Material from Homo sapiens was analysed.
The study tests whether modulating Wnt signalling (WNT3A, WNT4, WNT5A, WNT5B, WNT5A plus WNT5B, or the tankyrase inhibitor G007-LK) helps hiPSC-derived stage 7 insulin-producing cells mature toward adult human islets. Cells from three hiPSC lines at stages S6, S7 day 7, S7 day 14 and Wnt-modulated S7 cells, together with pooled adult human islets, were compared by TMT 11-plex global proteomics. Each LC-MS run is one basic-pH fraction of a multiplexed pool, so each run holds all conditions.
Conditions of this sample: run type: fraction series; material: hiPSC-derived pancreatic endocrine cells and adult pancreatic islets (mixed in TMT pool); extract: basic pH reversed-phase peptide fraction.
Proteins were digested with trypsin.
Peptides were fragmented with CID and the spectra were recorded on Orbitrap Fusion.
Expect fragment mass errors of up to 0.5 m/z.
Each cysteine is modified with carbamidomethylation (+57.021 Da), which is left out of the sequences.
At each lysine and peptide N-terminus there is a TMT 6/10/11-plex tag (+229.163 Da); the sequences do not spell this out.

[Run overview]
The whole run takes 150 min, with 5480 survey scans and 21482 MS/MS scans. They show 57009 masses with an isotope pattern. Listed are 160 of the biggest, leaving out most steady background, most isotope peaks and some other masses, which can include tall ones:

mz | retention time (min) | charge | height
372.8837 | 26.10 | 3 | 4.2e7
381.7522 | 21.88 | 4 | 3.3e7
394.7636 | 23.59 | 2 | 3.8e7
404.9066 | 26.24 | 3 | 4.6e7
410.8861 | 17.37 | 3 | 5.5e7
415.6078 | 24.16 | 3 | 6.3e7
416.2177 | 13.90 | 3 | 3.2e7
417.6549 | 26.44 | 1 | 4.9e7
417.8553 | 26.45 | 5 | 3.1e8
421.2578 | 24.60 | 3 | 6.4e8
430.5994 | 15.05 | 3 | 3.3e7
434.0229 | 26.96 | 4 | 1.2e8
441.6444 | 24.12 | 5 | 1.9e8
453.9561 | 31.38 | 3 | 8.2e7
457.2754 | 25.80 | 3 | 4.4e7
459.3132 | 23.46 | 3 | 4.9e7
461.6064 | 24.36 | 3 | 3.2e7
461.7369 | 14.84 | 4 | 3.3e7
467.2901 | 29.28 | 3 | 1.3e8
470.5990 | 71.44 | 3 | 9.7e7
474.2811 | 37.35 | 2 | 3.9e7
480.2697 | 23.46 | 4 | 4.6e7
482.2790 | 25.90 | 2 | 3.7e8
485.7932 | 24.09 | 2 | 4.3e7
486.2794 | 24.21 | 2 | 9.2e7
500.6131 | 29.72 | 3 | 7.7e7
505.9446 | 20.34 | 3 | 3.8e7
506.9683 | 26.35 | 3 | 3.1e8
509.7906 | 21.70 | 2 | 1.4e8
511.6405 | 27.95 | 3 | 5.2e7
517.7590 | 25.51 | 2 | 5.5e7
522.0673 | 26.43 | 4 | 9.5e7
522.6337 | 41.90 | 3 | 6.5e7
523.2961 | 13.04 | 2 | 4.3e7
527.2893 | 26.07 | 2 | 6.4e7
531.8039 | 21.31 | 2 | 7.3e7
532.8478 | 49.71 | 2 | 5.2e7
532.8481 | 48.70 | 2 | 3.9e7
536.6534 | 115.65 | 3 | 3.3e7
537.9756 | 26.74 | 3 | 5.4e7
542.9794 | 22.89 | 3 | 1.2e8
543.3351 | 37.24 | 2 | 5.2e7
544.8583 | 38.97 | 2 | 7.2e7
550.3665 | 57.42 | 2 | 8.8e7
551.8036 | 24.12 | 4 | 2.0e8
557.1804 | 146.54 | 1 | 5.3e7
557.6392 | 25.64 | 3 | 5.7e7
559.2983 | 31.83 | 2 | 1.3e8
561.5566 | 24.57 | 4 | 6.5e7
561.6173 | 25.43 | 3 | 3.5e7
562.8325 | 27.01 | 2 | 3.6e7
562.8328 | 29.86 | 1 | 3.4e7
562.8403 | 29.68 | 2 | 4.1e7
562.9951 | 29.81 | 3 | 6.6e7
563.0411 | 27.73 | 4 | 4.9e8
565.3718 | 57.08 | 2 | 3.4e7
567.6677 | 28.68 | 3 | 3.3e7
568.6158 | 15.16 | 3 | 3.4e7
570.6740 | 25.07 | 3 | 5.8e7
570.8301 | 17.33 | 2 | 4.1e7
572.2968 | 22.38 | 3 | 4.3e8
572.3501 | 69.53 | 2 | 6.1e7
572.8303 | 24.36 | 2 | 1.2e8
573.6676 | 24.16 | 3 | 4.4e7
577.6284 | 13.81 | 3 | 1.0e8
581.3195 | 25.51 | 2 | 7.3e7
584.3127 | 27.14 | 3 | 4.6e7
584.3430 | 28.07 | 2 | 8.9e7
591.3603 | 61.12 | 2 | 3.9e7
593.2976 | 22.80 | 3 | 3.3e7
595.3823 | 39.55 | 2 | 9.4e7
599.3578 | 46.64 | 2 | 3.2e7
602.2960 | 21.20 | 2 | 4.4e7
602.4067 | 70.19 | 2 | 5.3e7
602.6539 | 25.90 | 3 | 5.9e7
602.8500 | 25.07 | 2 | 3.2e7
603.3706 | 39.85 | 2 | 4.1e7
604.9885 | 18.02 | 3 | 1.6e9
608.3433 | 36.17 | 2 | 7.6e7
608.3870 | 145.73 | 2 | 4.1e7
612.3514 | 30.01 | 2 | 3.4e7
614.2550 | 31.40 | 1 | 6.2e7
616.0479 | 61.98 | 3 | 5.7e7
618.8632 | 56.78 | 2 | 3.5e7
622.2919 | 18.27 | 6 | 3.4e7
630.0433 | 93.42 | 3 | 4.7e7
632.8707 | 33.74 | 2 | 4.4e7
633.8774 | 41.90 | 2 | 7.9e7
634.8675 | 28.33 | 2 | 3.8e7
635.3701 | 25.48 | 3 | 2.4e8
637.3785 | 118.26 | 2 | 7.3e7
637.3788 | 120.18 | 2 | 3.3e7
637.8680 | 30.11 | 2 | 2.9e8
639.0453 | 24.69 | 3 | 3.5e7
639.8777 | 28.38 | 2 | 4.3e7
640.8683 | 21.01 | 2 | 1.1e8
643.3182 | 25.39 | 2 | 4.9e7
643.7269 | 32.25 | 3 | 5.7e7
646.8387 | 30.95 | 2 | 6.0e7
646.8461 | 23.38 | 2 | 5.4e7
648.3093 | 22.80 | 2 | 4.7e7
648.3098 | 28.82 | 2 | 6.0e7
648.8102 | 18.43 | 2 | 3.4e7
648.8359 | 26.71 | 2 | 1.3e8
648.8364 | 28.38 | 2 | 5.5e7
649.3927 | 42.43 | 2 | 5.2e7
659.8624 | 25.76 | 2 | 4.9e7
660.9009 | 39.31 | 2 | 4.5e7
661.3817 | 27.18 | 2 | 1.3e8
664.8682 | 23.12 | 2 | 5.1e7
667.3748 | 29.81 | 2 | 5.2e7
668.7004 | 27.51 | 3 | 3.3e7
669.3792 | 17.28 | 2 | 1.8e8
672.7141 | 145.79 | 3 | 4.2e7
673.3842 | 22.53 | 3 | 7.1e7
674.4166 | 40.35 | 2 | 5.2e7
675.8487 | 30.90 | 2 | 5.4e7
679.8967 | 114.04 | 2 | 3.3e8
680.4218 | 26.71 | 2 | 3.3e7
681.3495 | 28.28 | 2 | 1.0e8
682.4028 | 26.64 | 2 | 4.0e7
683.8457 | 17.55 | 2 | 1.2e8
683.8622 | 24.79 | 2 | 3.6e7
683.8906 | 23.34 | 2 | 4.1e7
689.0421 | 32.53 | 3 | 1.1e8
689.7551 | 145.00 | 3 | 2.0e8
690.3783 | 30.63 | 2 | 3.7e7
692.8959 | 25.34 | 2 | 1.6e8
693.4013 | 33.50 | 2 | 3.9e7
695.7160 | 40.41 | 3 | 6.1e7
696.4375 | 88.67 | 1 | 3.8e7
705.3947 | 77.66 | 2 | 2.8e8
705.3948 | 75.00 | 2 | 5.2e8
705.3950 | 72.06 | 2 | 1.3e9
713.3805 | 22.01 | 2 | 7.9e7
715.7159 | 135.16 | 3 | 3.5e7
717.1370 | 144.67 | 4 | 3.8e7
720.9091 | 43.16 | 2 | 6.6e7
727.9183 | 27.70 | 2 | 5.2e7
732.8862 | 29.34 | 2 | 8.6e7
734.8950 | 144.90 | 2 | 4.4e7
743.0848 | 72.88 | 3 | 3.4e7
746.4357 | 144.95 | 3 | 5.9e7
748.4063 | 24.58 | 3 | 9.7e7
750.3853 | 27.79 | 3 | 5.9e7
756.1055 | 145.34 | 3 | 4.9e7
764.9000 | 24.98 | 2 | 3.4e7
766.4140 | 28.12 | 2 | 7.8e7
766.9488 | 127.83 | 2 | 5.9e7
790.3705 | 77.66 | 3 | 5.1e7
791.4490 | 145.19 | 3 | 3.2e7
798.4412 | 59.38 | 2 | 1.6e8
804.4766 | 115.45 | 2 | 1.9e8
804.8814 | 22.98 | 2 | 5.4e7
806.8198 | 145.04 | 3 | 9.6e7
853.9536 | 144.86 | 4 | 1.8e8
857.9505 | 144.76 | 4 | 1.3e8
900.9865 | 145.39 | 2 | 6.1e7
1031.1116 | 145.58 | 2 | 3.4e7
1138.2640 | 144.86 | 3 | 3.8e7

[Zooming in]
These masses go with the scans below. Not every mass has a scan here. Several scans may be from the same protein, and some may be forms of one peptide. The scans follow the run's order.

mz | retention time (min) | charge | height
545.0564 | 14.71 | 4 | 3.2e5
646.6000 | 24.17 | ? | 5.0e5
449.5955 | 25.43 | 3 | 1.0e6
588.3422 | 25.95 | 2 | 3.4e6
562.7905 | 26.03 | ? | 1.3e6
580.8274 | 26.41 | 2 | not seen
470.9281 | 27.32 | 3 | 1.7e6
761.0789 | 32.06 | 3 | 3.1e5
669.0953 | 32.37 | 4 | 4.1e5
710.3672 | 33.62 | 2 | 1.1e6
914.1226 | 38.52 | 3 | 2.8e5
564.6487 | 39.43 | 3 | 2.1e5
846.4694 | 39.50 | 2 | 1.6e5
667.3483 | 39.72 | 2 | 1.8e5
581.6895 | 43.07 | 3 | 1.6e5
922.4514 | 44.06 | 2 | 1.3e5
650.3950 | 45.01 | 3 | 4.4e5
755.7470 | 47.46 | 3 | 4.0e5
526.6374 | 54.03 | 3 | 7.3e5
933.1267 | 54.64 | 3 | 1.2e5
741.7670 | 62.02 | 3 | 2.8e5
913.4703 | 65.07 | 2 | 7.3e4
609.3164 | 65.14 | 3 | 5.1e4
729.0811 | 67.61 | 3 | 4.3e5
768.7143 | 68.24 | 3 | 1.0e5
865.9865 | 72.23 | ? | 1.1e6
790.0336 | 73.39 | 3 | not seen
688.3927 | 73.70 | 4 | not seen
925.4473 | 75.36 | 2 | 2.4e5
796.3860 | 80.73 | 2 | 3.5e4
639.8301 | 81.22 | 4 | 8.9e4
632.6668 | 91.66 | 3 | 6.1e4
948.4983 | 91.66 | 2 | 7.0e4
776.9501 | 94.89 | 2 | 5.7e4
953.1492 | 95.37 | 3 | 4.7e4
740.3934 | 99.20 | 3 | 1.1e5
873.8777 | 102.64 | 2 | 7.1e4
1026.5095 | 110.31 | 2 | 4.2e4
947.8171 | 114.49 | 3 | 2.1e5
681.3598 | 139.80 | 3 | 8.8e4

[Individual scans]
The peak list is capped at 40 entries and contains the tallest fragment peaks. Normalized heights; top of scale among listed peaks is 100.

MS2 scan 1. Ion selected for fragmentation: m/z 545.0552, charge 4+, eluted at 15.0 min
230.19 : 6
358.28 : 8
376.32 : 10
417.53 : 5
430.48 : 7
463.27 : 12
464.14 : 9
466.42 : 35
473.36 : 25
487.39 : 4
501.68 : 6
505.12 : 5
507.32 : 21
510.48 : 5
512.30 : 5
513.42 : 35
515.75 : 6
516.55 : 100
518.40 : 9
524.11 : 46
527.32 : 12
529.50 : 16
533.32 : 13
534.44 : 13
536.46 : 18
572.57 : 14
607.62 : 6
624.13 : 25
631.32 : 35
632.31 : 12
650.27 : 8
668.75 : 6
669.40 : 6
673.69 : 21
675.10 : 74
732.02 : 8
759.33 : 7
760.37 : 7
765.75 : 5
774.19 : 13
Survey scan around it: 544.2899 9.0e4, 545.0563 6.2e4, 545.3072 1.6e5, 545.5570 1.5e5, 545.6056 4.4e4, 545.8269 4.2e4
Fragment matches:
376.32,y1
463.27,y2
534.44,y3
631.32,y4
760.37,y5
624.13,y7(2+)
732.02,y9(2+)
466.42,b6(2+)
473.36,b8(3+)
774.19,b9(2+)
516.55,b9(3+)
572.57,b11(3+)
632.31,y4+i
Possible sequences:
1. AREETDKEEPASK (0.99)
Protein: Lupus La protein (SSB, P05455)

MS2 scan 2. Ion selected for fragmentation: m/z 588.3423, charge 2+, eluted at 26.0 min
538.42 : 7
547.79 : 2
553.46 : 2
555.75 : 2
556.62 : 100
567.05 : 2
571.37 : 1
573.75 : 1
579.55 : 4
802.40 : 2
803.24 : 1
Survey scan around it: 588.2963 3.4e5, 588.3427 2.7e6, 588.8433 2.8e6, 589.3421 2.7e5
Fragment matches:
579.55,precursor-H2O(2+)
Possible sequences:
1. NGAVIM(ox)AVR (0.60)
Protein: Peroxiredoxin-like 2A (PRXL2A, Q9BRX8), if the peptide is right

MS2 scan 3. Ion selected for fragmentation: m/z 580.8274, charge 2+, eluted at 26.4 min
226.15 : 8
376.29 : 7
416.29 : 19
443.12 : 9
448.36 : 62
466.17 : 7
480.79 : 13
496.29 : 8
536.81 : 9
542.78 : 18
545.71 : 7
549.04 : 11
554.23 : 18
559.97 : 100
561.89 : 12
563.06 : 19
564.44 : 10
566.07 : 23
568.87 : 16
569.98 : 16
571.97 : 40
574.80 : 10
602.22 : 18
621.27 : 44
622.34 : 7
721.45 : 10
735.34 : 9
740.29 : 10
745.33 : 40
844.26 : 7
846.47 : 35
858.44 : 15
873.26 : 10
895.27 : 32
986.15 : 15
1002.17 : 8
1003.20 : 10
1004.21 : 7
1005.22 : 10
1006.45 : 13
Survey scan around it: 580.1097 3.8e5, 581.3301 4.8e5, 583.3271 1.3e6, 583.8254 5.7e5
Fragment matches:
416.29,y3
602.22,y5
844.26,y7
745.33,b5
858.44,b6
571.97,precursor-H2O(2+)
Possible sequences:
1. SLEGELQR (0.99)
Protein: Rootletin (CROCC, Q5TZA2)

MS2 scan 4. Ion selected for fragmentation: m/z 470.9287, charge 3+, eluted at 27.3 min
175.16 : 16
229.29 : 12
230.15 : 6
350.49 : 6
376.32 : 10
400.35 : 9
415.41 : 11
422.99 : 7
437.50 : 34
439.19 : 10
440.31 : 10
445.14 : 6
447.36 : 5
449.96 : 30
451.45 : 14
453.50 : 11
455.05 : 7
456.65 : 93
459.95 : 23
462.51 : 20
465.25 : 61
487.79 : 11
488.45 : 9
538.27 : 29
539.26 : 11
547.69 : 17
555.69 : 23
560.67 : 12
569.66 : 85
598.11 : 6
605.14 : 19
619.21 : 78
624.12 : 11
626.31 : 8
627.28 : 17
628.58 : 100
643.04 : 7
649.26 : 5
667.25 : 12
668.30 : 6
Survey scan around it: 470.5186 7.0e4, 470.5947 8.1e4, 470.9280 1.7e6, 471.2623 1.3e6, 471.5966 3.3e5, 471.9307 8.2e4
Fragment matches:
175.16,y1
538.27,y4
667.25,y5
555.69,y8(2+)
229.29,b2(2+)
487.79,b6(2+)
569.66,b7(2+)
619.21,b8(2+)
649.26,y5-H2O
440.31,b2-NH3
626.31,b3-NH3
437.50,b5(2+) or y3
465.25,precursor-H2O(3+)
539.26,y4+i
668.30,y5+i
Possible sequences:
1. ARWTETYVR (0.99)
Protein: Eukaryotic translation initiation factor 3 subunit B (EIF3B, P55884)

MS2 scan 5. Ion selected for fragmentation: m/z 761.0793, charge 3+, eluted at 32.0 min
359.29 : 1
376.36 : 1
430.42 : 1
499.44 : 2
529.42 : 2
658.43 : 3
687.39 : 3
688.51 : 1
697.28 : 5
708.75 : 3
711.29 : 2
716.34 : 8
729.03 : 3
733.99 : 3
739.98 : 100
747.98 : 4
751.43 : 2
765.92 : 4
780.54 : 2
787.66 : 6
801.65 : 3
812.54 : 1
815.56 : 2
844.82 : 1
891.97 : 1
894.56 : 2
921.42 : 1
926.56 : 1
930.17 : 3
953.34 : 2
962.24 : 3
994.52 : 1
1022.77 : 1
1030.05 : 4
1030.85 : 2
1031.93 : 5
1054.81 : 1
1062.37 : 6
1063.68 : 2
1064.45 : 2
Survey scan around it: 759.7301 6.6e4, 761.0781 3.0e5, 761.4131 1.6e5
Fragment matches:
747.98,y9(2+)
962.24,y13(2+)
658.43,b4
765.92,b10(2+)
815.56,b11(2+)
Possible sequences:
1. EAVEEPSSKDVM(ox)EK (0.90)
Protein: Chromogranin-A (CHGA, P10645)

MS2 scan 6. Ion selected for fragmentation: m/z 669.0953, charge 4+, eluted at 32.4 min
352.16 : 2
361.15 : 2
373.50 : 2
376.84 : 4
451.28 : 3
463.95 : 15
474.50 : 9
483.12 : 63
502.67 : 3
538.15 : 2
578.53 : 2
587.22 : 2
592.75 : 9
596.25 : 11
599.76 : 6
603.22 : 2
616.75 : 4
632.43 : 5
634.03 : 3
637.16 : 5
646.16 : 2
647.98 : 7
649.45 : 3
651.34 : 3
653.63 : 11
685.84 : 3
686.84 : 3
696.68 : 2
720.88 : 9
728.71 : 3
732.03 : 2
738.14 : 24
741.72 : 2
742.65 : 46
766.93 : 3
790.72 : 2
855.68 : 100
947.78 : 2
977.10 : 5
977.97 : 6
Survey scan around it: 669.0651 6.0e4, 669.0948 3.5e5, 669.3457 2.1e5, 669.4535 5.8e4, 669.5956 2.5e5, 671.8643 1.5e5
Fragment matches:
483.12,y6(2+)
596.25,y8(2+)
685.84,b12(2+)
742.65,b13(2+)
855.68,b15(2+)
Possible sequences:
1. SGEATDGARPQALPEPM(ox)QESK (0.90)
Protein: Chromogranin-A (CHGA, P10645)

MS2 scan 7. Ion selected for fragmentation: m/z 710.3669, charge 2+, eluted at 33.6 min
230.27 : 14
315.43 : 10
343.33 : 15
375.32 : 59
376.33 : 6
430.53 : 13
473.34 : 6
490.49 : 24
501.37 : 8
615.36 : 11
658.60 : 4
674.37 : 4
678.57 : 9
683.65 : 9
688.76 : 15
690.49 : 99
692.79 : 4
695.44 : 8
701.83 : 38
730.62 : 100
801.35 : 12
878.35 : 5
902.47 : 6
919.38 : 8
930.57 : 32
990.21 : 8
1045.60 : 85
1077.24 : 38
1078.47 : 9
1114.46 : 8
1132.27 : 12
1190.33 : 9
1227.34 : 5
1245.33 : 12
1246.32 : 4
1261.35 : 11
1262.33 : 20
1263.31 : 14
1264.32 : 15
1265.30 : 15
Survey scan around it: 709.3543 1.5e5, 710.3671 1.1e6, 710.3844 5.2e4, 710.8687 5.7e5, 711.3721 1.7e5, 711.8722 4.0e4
Fragment matches:
375.32,y3
490.49,y4
690.49,y6
919.38,y8
1077.24,y10
343.33,b1
430.53,b2
501.37,b3
615.36,b4
730.62,b5
801.35,b6
930.57,b7
1045.60,b8
1114.46,b9-H2O
315.43,a1
701.83,precursor-H2O(2+)
376.33,y3+i
Possible sequences:
1. LSANDAEDSLR (0.99)
Protein: GPI inositol-deacylase (PGAP1, Q75T13)

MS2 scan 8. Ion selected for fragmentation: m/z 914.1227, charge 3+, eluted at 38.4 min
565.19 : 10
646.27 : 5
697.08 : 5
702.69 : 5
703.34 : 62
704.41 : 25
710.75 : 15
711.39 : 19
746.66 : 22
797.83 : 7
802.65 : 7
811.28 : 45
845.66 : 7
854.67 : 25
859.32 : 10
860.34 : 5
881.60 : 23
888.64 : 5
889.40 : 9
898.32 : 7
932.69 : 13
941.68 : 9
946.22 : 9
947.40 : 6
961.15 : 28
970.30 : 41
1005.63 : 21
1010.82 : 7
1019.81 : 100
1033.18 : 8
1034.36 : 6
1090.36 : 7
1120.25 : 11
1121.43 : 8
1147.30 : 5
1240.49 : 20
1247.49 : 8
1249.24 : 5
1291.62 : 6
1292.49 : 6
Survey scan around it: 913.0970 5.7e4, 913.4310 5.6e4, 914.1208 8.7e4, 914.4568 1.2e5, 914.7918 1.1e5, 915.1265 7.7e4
Fragment matches:
703.34,y7
859.32,y9
946.22,y10
1033.18,y11
1120.25,y12
1249.24,y13
565.19,b5(2+)
1291.62,b6
646.27,b6(2+)
710.75,b7(2+)
746.66,b8(2+)
811.28,b9(2+)
941.68,b12(2+)
970.30,b13(2+)
1019.81,b14(2+)
1240.49,b19(2+)
797.83,y16-H2O(2+)
854.67,b10(2+) or y17-H2O(2+)
889.40,b11-NH3(2+) or b11-H2O(2+)
932.69,b12-H2O(2+) or b12-NH3(2+)
704.41,y7+i
860.34,y9+i
947.40,y10+i
1034.36,y11+i
1121.43,y12+i
Possible sequences:
1. KYTYNYEAESSSGVPGTADSR (0.99)
Protein: Apolipoprotein B-100 (APOB, P04114)

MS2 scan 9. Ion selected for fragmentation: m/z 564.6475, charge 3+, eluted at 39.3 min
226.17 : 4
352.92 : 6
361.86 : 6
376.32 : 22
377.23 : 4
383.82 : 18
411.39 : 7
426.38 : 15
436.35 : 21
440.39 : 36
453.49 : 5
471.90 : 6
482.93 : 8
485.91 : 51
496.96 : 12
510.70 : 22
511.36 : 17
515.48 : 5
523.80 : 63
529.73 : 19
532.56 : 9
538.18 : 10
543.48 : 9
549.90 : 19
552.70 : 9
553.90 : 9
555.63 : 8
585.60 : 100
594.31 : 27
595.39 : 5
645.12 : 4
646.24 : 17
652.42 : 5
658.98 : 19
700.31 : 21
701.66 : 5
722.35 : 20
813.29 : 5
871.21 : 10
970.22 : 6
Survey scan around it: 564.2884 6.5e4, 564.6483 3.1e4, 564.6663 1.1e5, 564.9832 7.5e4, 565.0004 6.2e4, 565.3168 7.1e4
Fragment matches:
376.32,y1
594.31,y3
722.35,y4
361.86,y4(2+)
411.39,y5(2+)
523.80,y7(2+)
646.24,b3
871.21,b5
436.35,b5(2+)
485.91,b6(2+)
549.90,b7(2+)
585.60,b8(2+)
658.98,b9(2+)
377.23,y1+i
595.39,y3+i
Possible sequences:
1. QCQPQVQAFK (0.99)
Protein: Cytochrome c oxidase assembly factor 4 homolog, mitochondrial (COA4, Q9NYJ1)

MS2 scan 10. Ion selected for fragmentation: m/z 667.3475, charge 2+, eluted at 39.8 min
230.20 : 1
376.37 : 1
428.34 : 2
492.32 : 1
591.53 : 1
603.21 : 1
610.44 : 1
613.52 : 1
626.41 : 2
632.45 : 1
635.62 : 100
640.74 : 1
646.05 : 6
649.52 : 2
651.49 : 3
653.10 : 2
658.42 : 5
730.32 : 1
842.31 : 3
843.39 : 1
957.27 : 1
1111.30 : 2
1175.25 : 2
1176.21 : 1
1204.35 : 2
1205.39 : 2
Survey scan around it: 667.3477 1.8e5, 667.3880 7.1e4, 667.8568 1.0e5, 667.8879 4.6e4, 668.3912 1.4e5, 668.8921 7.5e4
Fragment matches:
376.37,y1
610.44,y3
492.32,b2
658.42,precursor-H2O(2+)
Possible sequences:
1. M(ox)DMTFSK (0.90)
Protein: Apolipoprotein B-100 (APOB, P04114)

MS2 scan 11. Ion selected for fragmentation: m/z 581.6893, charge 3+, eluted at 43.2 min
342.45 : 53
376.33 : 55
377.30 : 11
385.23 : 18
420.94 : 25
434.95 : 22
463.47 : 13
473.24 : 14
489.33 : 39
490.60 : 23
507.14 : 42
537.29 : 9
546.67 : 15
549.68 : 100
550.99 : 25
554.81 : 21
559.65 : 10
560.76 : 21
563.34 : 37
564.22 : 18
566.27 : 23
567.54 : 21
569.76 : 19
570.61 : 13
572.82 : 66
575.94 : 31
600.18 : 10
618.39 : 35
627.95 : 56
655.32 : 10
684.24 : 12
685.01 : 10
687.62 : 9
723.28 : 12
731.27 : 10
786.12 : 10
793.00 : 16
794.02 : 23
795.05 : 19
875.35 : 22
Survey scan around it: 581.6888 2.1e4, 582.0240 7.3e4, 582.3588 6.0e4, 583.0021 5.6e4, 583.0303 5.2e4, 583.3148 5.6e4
Fragment matches:
376.33,y1
489.33,y2
618.39,y3
875.35,y6
385.23,b5(2+)
434.95,b6(2+)
463.47,b7(2+)
507.14,b8(2+)
563.34,b9(2+)
627.95,b10(2+)
684.24,b11(2+)
655.32,b4-NH3
575.94,precursor-H2O(3+)
377.30,y1+i
Possible sequences:
1. RGTQPVGSLELK (0.99)
Protein: Transcription termination factor 2 (TTF2, Q9UNY4)

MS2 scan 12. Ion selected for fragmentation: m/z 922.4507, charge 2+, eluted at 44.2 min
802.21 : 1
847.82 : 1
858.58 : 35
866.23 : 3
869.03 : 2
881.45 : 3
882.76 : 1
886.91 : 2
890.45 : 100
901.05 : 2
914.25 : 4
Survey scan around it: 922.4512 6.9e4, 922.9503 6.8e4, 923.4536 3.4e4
Fragment matches: nothing assigned
Possible sequences:
1. M(ox)YQM(ox)DIQQELQR (0.60)
Protein: Apolipoprotein B-100 (APOB, P04114), if the peptide is right

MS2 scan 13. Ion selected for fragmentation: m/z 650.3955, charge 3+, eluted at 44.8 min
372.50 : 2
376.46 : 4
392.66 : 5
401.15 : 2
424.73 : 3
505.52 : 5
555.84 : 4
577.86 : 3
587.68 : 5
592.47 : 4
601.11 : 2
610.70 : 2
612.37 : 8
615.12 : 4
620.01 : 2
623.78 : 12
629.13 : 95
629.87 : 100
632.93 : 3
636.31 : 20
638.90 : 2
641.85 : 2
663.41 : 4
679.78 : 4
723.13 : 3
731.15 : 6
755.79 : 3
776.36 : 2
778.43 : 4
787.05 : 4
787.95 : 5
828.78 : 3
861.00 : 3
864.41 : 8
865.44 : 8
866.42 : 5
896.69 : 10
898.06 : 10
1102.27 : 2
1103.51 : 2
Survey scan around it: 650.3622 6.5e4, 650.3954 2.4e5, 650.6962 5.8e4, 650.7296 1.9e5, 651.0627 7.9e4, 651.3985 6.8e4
Fragment matches:
376.46,y1
505.52,y2
592.47,y3
663.41,y4
787.05,y10(2+)
587.68,b6(2+)
679.78,b8(2+)
723.13,b9(2+)
Possible sequences:
1. M(ox)IKPQTLASEK (0.90)
Protein: Peroxiredoxin-like 2A (PRXL2A, Q9BRX8)

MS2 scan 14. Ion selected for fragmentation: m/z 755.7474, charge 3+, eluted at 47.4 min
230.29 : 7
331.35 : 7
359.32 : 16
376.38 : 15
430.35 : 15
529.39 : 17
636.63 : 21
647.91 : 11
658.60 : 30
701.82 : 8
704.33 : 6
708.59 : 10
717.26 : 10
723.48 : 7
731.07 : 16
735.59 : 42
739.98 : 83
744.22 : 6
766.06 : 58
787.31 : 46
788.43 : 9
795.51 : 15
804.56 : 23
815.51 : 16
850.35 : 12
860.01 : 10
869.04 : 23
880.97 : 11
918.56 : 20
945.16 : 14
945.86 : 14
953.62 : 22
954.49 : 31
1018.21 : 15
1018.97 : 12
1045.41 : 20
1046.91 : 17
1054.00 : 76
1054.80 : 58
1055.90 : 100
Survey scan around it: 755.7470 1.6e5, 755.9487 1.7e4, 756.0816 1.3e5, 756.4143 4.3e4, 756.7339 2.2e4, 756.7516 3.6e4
Against scan 5, the neutral mass is about 16.00 Da lighter. Recurring here: scan 5's b4, b10(2+) and b11(2+). Shifted by that mass, divided by the ion's charge: scan 5's y9(2+) to 739.98, y13(2+) to 954.49.
Fragment matches:
376.38,y1
735.59,y4
647.91,y7(2+)
739.98,y9(2+)
804.56,y10(2+)
869.04,y11(2+)
918.56,y12(2+)
954.49,y13(2+)
359.32,b1
430.35,b2
529.39,b3
658.60,b4
708.59,b9(2+)
766.06,b10(2+)
815.51,b11(2+)
880.97,b12(2+)
945.86,b13(2+)
731.07,y9-H2O(2+)
795.51,y10-H2O(2+)
860.01,y11-H2O(2+)
953.62,b7-H2O
331.35,a1
636.63,y13(3+) or y3
Possible sequences:
1. EAVEEPSSKDVMEK (0.99)
Protein: Chromogranin-A (CHGA, P10645)

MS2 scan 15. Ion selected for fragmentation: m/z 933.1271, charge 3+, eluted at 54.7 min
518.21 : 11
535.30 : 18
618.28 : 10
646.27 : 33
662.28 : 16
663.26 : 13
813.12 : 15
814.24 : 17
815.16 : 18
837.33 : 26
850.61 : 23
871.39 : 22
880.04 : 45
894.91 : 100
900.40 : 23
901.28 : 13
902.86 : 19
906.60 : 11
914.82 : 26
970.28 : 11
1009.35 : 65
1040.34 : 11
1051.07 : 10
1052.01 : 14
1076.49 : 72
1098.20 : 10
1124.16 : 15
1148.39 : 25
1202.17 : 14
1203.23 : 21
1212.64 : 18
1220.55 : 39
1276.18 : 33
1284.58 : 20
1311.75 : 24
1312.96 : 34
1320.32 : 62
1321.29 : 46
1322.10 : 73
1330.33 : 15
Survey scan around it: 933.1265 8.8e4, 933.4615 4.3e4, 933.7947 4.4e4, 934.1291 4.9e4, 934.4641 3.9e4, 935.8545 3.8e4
Against scan 9, the neutral mass is about 1105.44 Da heavier. Shared peaks include scan 9's b3 and b5. Moved by the same mass, divided by the ion's charge: scan 9's y4(2+) to 914.82 (y13(2+) here), y7(2+) to 1076.49 (y16(2+) here).
Fragment matches:
1009.35,y8
815.16,y11(2+)
850.61,y12(2+)
914.82,y13(2+)
1076.49,y16(2+)
1220.55,y18(2+)
814.24,y18(3+)
518.21,b2
646.27,b3
871.39,b5
970.28,b6
837.33,b10(2+)
894.91,b11(2+)
1040.34,b13(2+)
1148.39,b15(2+)
1212.64,b16(2+)
618.28,a3
Possible sequences:
1. QCQPQVQAFKDCMSEQQAR (0.99)
Protein: Cytochrome c oxidase assembly factor 4 homolog, mitochondrial (COA4, Q9NYJ1)

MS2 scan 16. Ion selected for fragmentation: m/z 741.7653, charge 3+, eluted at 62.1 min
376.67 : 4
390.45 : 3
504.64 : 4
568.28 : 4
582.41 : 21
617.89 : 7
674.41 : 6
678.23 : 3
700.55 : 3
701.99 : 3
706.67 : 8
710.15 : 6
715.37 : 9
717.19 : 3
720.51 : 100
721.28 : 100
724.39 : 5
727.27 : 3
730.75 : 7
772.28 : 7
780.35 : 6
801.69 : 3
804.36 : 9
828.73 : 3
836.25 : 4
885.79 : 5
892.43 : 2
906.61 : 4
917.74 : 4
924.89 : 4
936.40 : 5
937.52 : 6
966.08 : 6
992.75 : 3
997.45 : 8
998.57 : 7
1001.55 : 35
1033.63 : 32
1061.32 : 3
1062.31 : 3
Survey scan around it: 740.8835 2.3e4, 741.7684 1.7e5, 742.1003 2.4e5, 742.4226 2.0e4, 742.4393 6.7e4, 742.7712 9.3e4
Fragment matches:
710.15,y8(2+)
917.74,y12(2+)
804.36,y10(2+) or b10(2+)
Possible sequences:
1. CVQSTKPSLM(ox)IQK (0.95)
Protein: Apolipoprotein B-100 (APOB, P04114)

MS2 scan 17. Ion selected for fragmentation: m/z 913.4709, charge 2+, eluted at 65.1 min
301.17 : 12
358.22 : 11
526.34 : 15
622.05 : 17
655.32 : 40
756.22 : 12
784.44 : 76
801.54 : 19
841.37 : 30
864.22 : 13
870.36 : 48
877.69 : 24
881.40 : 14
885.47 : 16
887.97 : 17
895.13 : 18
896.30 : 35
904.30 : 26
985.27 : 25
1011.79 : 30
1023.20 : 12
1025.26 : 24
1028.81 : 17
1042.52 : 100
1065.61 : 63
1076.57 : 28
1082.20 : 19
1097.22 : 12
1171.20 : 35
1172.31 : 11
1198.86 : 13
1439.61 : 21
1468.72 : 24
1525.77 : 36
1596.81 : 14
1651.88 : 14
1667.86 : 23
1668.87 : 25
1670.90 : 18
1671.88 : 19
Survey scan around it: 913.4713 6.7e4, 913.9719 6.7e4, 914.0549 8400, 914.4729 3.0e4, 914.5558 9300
Fragment matches:
801.54,y7
985.27,y9
1042.52,y10
1171.20,y11
1468.72,y14
1525.77,y15
301.17,b1
358.22,b2
526.34,b4
655.32,b5
784.44,b6
841.37,b7
1439.61,b13
1651.88,b15
756.22,a6
904.30,precursor-H2O(2+)
1172.31,y11+i
Possible sequences:
1. AGPAEEGPSGPMEVLR (0.99)
Protein: Protein FAM83H (FAM83H, Q6ZRV2)

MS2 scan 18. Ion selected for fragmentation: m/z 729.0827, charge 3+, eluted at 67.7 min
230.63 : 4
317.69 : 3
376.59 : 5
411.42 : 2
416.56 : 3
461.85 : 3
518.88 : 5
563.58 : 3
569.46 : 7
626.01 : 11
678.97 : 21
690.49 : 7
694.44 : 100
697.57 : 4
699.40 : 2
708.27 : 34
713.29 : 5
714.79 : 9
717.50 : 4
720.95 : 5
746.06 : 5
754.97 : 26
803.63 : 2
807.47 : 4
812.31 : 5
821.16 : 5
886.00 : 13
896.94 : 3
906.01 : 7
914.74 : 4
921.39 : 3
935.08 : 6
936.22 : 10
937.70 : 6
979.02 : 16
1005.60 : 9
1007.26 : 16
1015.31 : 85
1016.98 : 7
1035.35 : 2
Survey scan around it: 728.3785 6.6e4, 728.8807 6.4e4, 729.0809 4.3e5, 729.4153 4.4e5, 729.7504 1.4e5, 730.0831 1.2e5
Fragment matches:
935.08,y12(2+)
807.47,b5
936.22,b6
Possible sequences:
1. SVFDEELTNTSKK (0.90)
Protein: Probable ATP-dependent RNA helicase DDX27 (DDX27, Q96GQ7)

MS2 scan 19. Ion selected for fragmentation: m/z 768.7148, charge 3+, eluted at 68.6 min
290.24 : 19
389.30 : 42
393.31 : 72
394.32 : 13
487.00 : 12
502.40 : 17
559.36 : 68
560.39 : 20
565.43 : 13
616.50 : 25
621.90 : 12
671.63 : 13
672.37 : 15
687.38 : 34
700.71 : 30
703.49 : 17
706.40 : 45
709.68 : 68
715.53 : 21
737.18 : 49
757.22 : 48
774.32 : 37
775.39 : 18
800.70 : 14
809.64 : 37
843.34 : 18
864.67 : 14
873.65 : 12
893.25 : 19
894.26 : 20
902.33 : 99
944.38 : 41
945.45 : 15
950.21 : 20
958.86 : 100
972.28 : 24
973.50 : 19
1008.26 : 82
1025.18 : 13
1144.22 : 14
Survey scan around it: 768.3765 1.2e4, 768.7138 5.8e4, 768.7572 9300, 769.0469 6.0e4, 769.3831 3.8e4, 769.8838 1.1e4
Fragment matches:
290.24,y2
389.30,y3
502.40,y4
559.36,y5
687.38,y6
774.32,y7
944.38,y9
393.31,b1
843.34,b6
487.00,b7(2+)
616.50,b10(2+)
709.68,b12(2+)
809.64,b14(2+)
873.65,b15(2+)
902.33,b16(2+)
958.86,b17(2+)
1008.26,b18(2+)
864.67,b15-H2O(2+)
394.32,b1+i
560.39,y5+i
775.39,y7+i
945.45,y9+i
Possible sequences:
1. YPGPQAEGDSEGLSQGLVDR (0.99)
Protein: Chromogranin-A (CHGA, P10645)

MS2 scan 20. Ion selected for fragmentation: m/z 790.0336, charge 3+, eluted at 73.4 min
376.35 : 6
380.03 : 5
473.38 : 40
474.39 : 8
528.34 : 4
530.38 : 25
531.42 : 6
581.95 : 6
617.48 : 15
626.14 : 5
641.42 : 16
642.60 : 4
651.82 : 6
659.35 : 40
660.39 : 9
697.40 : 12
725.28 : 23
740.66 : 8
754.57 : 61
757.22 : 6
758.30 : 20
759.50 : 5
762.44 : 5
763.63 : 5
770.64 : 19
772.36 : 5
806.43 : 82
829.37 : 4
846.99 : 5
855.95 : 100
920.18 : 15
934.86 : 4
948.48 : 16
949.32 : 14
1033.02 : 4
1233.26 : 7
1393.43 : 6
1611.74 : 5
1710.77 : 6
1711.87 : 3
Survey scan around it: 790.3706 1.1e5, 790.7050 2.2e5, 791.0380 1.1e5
Fragment matches: nothing assigned
Possible sequences: not identified

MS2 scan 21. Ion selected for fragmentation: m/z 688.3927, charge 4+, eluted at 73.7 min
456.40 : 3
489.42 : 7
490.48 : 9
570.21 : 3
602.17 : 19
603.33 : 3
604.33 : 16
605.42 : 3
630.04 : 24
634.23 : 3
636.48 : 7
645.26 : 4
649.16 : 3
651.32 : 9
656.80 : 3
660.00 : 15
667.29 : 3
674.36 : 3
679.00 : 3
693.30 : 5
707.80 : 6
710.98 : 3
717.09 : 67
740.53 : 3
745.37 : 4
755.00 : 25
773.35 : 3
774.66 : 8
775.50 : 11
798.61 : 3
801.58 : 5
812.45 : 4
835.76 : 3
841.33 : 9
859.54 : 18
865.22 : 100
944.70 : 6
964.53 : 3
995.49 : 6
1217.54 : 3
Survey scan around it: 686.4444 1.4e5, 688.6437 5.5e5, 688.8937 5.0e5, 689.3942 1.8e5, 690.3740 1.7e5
Fragment matches:
490.48,y3
602.17,y8(2+)
630.04,y12(3+)
755.00,y15(3+)
489.42,b3
604.33,b4
717.09,y10(2+) or b14(3+)
605.42,b4+i
Possible sequences:
1. SGDDLFPKDDKGNAIGGK (0.99)
Protein: Aldo-keto reductase family 1 member B10 (AKR1B10, O60218)

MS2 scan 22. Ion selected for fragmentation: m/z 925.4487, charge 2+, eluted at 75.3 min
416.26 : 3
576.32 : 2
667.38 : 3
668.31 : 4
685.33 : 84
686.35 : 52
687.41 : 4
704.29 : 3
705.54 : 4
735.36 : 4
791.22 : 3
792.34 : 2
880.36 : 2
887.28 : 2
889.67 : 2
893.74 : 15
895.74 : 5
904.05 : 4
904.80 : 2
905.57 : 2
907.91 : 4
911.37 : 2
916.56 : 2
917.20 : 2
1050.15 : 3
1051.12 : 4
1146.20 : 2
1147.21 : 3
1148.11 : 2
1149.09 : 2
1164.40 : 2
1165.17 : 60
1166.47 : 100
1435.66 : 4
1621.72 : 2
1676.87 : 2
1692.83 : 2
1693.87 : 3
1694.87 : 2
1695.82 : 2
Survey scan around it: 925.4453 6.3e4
Fragment matches:
685.33,y6
416.26,b1
704.29,b3
791.22,b4
1050.15,b6
1165.17,b7
667.38,y6-H2O
668.31,y6-NH3
911.37,y8-NH3
1147.21,b7-H2O
916.56,precursor-H2O(2+)
792.34,b4+i
1148.11,b7-H2O+i
Possible sequences:
1. WCQSMQDPSVNLR (0.99)
Protein: Peroxisomal carnitine O-octanoyltransferase (CROT, Q9UKG9)

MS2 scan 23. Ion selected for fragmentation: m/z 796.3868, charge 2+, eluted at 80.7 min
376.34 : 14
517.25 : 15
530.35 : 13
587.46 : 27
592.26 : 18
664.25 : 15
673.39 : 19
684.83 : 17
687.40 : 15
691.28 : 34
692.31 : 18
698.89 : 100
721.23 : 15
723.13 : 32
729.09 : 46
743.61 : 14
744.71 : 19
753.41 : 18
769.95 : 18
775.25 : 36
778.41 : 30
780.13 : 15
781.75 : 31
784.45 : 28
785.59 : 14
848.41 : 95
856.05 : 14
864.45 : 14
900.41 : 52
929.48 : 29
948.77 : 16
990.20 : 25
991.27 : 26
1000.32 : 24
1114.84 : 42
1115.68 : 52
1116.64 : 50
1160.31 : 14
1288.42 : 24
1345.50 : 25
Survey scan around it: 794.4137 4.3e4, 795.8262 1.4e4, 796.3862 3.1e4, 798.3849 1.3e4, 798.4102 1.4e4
Fragment matches:
592.26,y5
687.40,b4
929.48,b6
1000.32,b7
1160.31,b8
1288.42,b9
1345.50,b10
Possible sequences:
1. ELSQIEACQGPM (0.75)
Protein: Importin-9 (IPO9, Q96P70), if the peptide is right

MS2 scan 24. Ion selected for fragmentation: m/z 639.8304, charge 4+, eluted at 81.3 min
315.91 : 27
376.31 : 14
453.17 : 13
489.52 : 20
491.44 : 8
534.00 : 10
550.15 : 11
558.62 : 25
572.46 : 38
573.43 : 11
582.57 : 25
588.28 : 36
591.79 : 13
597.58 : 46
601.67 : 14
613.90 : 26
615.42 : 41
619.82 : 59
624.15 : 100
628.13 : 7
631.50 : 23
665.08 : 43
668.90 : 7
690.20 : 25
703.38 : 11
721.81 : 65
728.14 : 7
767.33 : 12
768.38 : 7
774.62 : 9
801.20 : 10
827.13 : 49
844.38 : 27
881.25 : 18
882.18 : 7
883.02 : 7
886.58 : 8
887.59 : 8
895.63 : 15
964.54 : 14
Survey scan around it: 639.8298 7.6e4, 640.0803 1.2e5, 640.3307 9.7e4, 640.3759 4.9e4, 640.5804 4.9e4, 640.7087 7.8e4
Fragment matches:
376.31,y1
489.52,y2
767.33,y4
558.62,y7(2+)
774.62,y11(2+)
315.91,b3(2+)
534.00,b7(2+)
665.08,b9(2+)
721.81,b10(2+)
827.13,b12(2+)
895.63,b13(2+)
597.58,b13(3+)
690.20,b15(3+)
768.38,y4+i
Possible sequences:
1. REDESYGYVLPNHMM(ox)LK (0.65)
2. REDESYGYVLPNHM(ox)MLK (0.35)
Positional isomers that this scan does not fully resolve.
Protein: Exosome complex component 10 (EXOSC10, Q01780)

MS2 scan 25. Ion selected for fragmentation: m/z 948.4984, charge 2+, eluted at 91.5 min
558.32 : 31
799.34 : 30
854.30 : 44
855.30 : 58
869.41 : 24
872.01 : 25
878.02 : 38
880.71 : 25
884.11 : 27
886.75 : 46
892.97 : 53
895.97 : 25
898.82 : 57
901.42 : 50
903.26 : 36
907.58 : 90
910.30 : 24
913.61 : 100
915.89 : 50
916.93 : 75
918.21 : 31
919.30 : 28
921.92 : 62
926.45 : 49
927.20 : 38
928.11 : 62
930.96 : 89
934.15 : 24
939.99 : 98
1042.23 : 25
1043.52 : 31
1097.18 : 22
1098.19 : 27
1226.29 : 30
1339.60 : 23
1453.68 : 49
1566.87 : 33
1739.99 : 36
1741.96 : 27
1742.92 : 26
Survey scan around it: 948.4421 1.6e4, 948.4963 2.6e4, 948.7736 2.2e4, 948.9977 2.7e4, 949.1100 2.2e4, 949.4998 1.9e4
Fragment matches:
854.30,y7
1097.18,y9
558.32,b3
799.34,b5
913.61,b6
Possible sequences:
1. TINLQNEGFTCTIR (0.90)
Protein: Teneurin-4 (TENM4, Q6N022)

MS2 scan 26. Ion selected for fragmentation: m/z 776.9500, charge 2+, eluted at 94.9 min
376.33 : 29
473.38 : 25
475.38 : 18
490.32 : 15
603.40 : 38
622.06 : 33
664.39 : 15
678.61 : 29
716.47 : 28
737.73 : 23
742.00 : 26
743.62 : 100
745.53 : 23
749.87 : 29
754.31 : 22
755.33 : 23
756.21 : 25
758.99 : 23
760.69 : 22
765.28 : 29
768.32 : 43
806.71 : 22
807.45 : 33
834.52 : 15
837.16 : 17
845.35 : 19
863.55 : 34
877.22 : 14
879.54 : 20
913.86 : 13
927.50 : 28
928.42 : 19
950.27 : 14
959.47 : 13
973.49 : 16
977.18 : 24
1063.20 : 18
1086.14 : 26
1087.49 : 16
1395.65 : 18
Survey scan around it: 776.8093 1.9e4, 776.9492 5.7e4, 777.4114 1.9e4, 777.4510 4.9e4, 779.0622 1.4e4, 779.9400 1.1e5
Fragment matches:
376.33,y1
490.32,y2
603.40,y3
716.47,y4
879.54,y5
473.38,y2-NH3
768.32,precursor-H2O(2+)
Possible sequences:
1. GNLCYILNK (0.99)
Protein: Zinc finger protein Rlf (RLF, Q13129)

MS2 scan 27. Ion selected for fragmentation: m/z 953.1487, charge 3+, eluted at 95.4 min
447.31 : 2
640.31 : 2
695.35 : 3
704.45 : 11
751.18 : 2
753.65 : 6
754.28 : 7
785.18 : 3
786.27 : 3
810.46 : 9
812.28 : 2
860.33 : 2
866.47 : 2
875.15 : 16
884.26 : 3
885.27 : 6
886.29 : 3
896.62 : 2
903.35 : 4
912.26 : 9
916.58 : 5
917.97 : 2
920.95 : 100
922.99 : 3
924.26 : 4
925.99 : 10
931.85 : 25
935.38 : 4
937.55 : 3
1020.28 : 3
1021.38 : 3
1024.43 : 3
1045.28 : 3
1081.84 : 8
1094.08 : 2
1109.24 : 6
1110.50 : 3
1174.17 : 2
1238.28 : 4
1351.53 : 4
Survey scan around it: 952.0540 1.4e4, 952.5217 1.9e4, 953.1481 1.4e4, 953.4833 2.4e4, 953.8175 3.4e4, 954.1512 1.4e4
Fragment matches:
447.31,y2
695.35,y4
924.26,y6
1109.24,y8
1238.28,y9
1351.53,y10
704.45,b9(2+)
753.65,b10(2+)
875.15,b12(2+)
903.35,b13(2+)
1024.43,b15(2+)
1081.84,b16(2+)
810.46,b11(2+) or y5
Possible sequences:
1. ERETEELYQVIEGQNDTM(ox)AK (0.99)
Protein: Myomegalin (PDE4DIP, Q5VU43)

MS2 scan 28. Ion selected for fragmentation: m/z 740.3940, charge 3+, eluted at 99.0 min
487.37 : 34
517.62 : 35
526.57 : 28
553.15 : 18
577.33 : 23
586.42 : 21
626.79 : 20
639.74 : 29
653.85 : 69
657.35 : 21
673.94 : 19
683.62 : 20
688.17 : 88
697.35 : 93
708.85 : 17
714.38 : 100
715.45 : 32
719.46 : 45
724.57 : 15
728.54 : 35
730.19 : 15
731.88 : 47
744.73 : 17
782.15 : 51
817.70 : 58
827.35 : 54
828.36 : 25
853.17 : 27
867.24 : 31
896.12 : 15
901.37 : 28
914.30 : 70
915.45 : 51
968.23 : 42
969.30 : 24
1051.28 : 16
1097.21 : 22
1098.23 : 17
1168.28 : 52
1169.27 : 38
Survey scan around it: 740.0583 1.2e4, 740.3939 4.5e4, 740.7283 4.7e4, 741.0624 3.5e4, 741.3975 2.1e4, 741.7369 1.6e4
Fragment matches:
487.37,y5
657.35,y7
714.38,y8
827.35,y9
914.30,y10
1051.28,y11
526.57,y11(2+)
626.79,y13(2+)
683.62,y14(2+)
577.33,b3
853.17,b5
968.23,b6
1097.21,b7
1168.28,b8
782.15,b12(2+)
817.70,b13(2+)
867.24,b14(2+)
715.45,y8+i
828.36,y9+i
915.45,y10+i
969.30,b6+i
1098.23,b7+i
1169.27,b8+i
Possible sequences:
1. AYLYIDEAHSIGAVGPTGR (0.99)
Protein: Serine palmitoyltransferase 3 (SPTLC3, Q9NUV7)

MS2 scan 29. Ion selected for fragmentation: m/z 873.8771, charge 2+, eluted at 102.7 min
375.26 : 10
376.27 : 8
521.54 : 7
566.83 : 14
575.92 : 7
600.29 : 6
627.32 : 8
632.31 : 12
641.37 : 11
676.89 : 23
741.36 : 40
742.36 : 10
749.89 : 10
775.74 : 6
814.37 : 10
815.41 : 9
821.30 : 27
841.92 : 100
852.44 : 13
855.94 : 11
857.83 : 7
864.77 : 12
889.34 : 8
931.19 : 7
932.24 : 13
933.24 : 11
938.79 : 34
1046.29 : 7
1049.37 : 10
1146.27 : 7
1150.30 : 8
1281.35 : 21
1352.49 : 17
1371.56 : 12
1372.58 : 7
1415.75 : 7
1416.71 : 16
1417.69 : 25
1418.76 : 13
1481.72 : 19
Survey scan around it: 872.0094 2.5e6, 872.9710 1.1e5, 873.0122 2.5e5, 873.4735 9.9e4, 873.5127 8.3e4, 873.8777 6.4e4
Fragment matches:
627.32,b3
889.34,b5
1049.37,b6
1150.30,b7
575.92,b7(2+)
1281.35,b8
641.37,b8(2+)
1352.49,b9
676.89,b9(2+)
1481.72,b10
741.36,b10(2+)
821.30,b11(2+)
864.77,precursor-H2O(2+)
Possible sequences:
1. HFIDFCTMAECS (0.99)
Protein: A disintegrin and metalloproteinase with thrombospondin motifs 1 (ADAMTS1, Q9UHI8)

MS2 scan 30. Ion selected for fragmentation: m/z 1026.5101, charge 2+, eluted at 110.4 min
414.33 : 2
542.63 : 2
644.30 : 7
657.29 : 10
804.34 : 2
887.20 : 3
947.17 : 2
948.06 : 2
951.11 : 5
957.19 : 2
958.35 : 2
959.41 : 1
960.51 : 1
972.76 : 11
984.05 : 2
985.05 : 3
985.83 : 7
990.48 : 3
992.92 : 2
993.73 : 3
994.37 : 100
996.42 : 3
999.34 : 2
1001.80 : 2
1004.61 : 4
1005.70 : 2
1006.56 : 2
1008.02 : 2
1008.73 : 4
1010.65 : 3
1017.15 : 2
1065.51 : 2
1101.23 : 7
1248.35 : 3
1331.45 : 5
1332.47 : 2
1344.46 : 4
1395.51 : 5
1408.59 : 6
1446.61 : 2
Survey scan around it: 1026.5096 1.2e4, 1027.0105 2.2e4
Fragment matches:
644.30,y5
1004.61,y8
1248.35,y10
1395.51,y11
657.29,b4
804.34,b5
1408.59,b10
1005.70,y8+i
Possible sequences:
1. AIQDM(ox)FPNMDQEVIR (0.99)
Protein: Toll-interacting protein (TOLLIP, Q9H0E2)

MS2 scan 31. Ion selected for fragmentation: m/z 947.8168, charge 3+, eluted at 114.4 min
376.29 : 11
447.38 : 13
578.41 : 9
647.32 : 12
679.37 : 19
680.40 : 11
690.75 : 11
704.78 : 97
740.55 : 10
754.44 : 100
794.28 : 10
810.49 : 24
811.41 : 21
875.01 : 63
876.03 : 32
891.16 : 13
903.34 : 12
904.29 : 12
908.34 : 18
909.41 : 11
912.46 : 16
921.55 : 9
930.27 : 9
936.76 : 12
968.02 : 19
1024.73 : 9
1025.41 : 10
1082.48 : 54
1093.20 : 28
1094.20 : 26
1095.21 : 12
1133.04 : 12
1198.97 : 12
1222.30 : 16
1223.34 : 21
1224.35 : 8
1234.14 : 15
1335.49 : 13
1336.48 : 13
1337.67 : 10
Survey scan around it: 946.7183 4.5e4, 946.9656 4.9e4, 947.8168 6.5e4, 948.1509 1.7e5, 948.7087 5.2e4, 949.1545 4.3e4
Compared with scan 27, this peptide measures about 16.00 Da lighter. Recurring here: scan 27's b9(2+), b12(2+), b13(2+), b15(2+) and y2. Shifted by that mass: scan 27's y4 to 679.37, y6 to 908.34, y8 to 1093.20, y9 to 1222.30, y10 to 1335.49.
Fragment matches:
376.29,y1
447.38,y2
578.41,y3
679.37,y4
794.28,y5
908.34,y6
1093.20,y8
1222.30,y9
1335.49,y10
704.78,b9(2+)
810.49,b11(2+)
875.01,b12(2+)
903.34,b13(2+)
1024.73,b15(2+)
1082.48,b16(2+)
1133.04,b17(2+)
680.40,y4+i
909.41,y6+i
1336.48,y10+i
Possible sequences:
1. ERETEELYQVIEGQNDTMAK (0.99)
Protein: Myomegalin (PDE4DIP, Q5VU43)

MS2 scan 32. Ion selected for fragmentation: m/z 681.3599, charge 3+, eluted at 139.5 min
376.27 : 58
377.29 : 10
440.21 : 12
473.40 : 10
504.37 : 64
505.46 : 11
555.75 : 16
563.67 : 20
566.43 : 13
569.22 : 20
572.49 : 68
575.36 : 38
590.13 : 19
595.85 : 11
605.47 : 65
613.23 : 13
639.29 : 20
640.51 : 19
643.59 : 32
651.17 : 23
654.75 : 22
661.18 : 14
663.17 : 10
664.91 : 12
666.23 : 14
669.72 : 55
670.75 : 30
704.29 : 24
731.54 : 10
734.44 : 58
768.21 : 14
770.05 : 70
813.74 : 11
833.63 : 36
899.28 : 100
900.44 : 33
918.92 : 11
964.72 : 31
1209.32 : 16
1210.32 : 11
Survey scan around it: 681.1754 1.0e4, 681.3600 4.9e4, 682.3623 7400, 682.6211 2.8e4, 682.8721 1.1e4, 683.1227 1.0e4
Fragment matches:
376.27,y1
504.37,y2
575.36,y3
704.29,y4
572.49,y8(2+)
639.29,b3
899.28,b5
555.75,b7(2+)
605.47,b8(2+)
669.72,b9(2+)
734.44,b10(2+)
770.05,b11(2+)
833.63,y12(2+) or y5
505.46,y2+i
900.44,b5+i
Possible sequences:
1. FDFPYPNVEEAQK (0.99)
Protein: Coiled-coil and C2 domain-containing protein 1A (CC2D1A, Q6P1N0)

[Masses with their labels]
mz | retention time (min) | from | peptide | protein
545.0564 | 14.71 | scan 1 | AREETDKEEPASK | SSB
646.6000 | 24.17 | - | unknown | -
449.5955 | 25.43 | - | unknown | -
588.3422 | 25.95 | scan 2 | NGAVIM(ox)AVR (uncertain) | PRXL2A, if the peptide is right
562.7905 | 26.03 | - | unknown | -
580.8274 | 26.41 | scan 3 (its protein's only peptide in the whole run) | SLEGELQR | CROCC (rests on one peptide)
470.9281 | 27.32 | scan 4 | ARWTETYVR | EIF3B
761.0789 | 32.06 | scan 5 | EAVEEPSSKDVM(ox)EK | CHGA
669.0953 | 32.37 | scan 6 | SGEATDGARPQALPEPM(ox)QESK | CHGA
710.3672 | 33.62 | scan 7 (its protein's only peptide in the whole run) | LSANDAEDSLR | PGAP1 (rests on one peptide)
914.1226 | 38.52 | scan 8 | KYTYNYEAESSSGVPGTADSR | APOB
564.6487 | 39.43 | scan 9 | QCQPQVQAFK | COA4
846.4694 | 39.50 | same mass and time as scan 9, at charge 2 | QCQPQVQAFK | COA4
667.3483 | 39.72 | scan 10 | M(ox)DMTFSK | APOB
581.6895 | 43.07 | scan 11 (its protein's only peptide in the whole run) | RGTQPVGSLELK | TTF2 (rests on one peptide)
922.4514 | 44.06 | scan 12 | M(ox)YQM(ox)DIQQELQR (uncertain) | APOB, if the peptide is right
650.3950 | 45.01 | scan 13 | M(ox)IKPQTLASEK | PRXL2A
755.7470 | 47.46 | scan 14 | EAVEEPSSKDVMEK | CHGA
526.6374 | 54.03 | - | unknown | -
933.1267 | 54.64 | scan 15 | QCQPQVQAFKDCMSEQQAR | COA4
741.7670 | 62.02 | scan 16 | CVQSTKPSLM(ox)IQK | APOB
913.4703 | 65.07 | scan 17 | AGPAEEGPSGPMEVLR | FAM83H
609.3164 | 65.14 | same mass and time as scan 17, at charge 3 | AGPAEEGPSGPMEVLR | FAM83H
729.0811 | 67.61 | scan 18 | SVFDEELTNTSKK | DDX27
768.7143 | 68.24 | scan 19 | YPGPQAEGDSEGLSQGLVDR | CHGA
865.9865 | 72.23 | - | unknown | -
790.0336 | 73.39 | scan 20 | unknown | -
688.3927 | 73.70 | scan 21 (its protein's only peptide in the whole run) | SGDDLFPKDDKGNAIGGK | AKR1B10 (rests on one peptide)
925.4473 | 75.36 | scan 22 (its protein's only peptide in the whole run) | WCQSMQDPSVNLR | CROT (rests on one peptide)
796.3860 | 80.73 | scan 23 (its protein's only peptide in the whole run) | ELSQIEACQGPM (uncertain) | IPO9, if the peptide is right (rests on one peptide)
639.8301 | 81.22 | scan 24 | REDESYGYVLPNHMM(ox)LK (site uncertain) | EXOSC10
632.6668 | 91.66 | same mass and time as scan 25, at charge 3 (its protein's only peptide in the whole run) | TINLQNEGFTCTIR | TENM4 (rests on one peptide)
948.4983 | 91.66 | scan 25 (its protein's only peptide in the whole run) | TINLQNEGFTCTIR | TENM4 (rests on one peptide)
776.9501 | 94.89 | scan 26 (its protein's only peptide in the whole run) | GNLCYILNK | RLF (rests on one peptide)
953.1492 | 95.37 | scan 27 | ERETEELYQVIEGQNDTM(ox)AK | PDE4DIP
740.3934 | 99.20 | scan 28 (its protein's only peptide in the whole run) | AYLYIDEAHSIGAVGPTGR | SPTLC3 (rests on one peptide)
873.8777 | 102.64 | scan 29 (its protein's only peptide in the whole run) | HFIDFCTMAECS | ADAMTS1 (rests on one peptide)
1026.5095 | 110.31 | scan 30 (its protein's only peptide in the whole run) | AIQDM(ox)FPNMDQEVIR | TOLLIP (rests on one peptide)
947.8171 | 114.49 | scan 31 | ERETEELYQVIEGQNDTMAK | PDE4DIP
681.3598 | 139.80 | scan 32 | FDFPYPNVEEAQK | CC2D1A

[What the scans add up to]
- Scans 5, 6, 14 and 19: 3 peptides of Chromogranin-A (CHGA, P10645). These scans cover residues 119-132, 142-162 and 194-213 of its 457 residues.
- Scans 8, 10 and 16: 3 peptides of Apolipoprotein B-100 (APOB, P04114). These scans cover residues 51-71, 513-525 and 1587-1593 of its 4563 residues. Scan 12 may belong here too.
- Scans 9 and 15: 2 peptides of Cytochrome c oxidase assembly factor 4 homolog, mitochondrial (COA4, Q9NYJ1). These scans cover residues 53-71 of its 87 residues.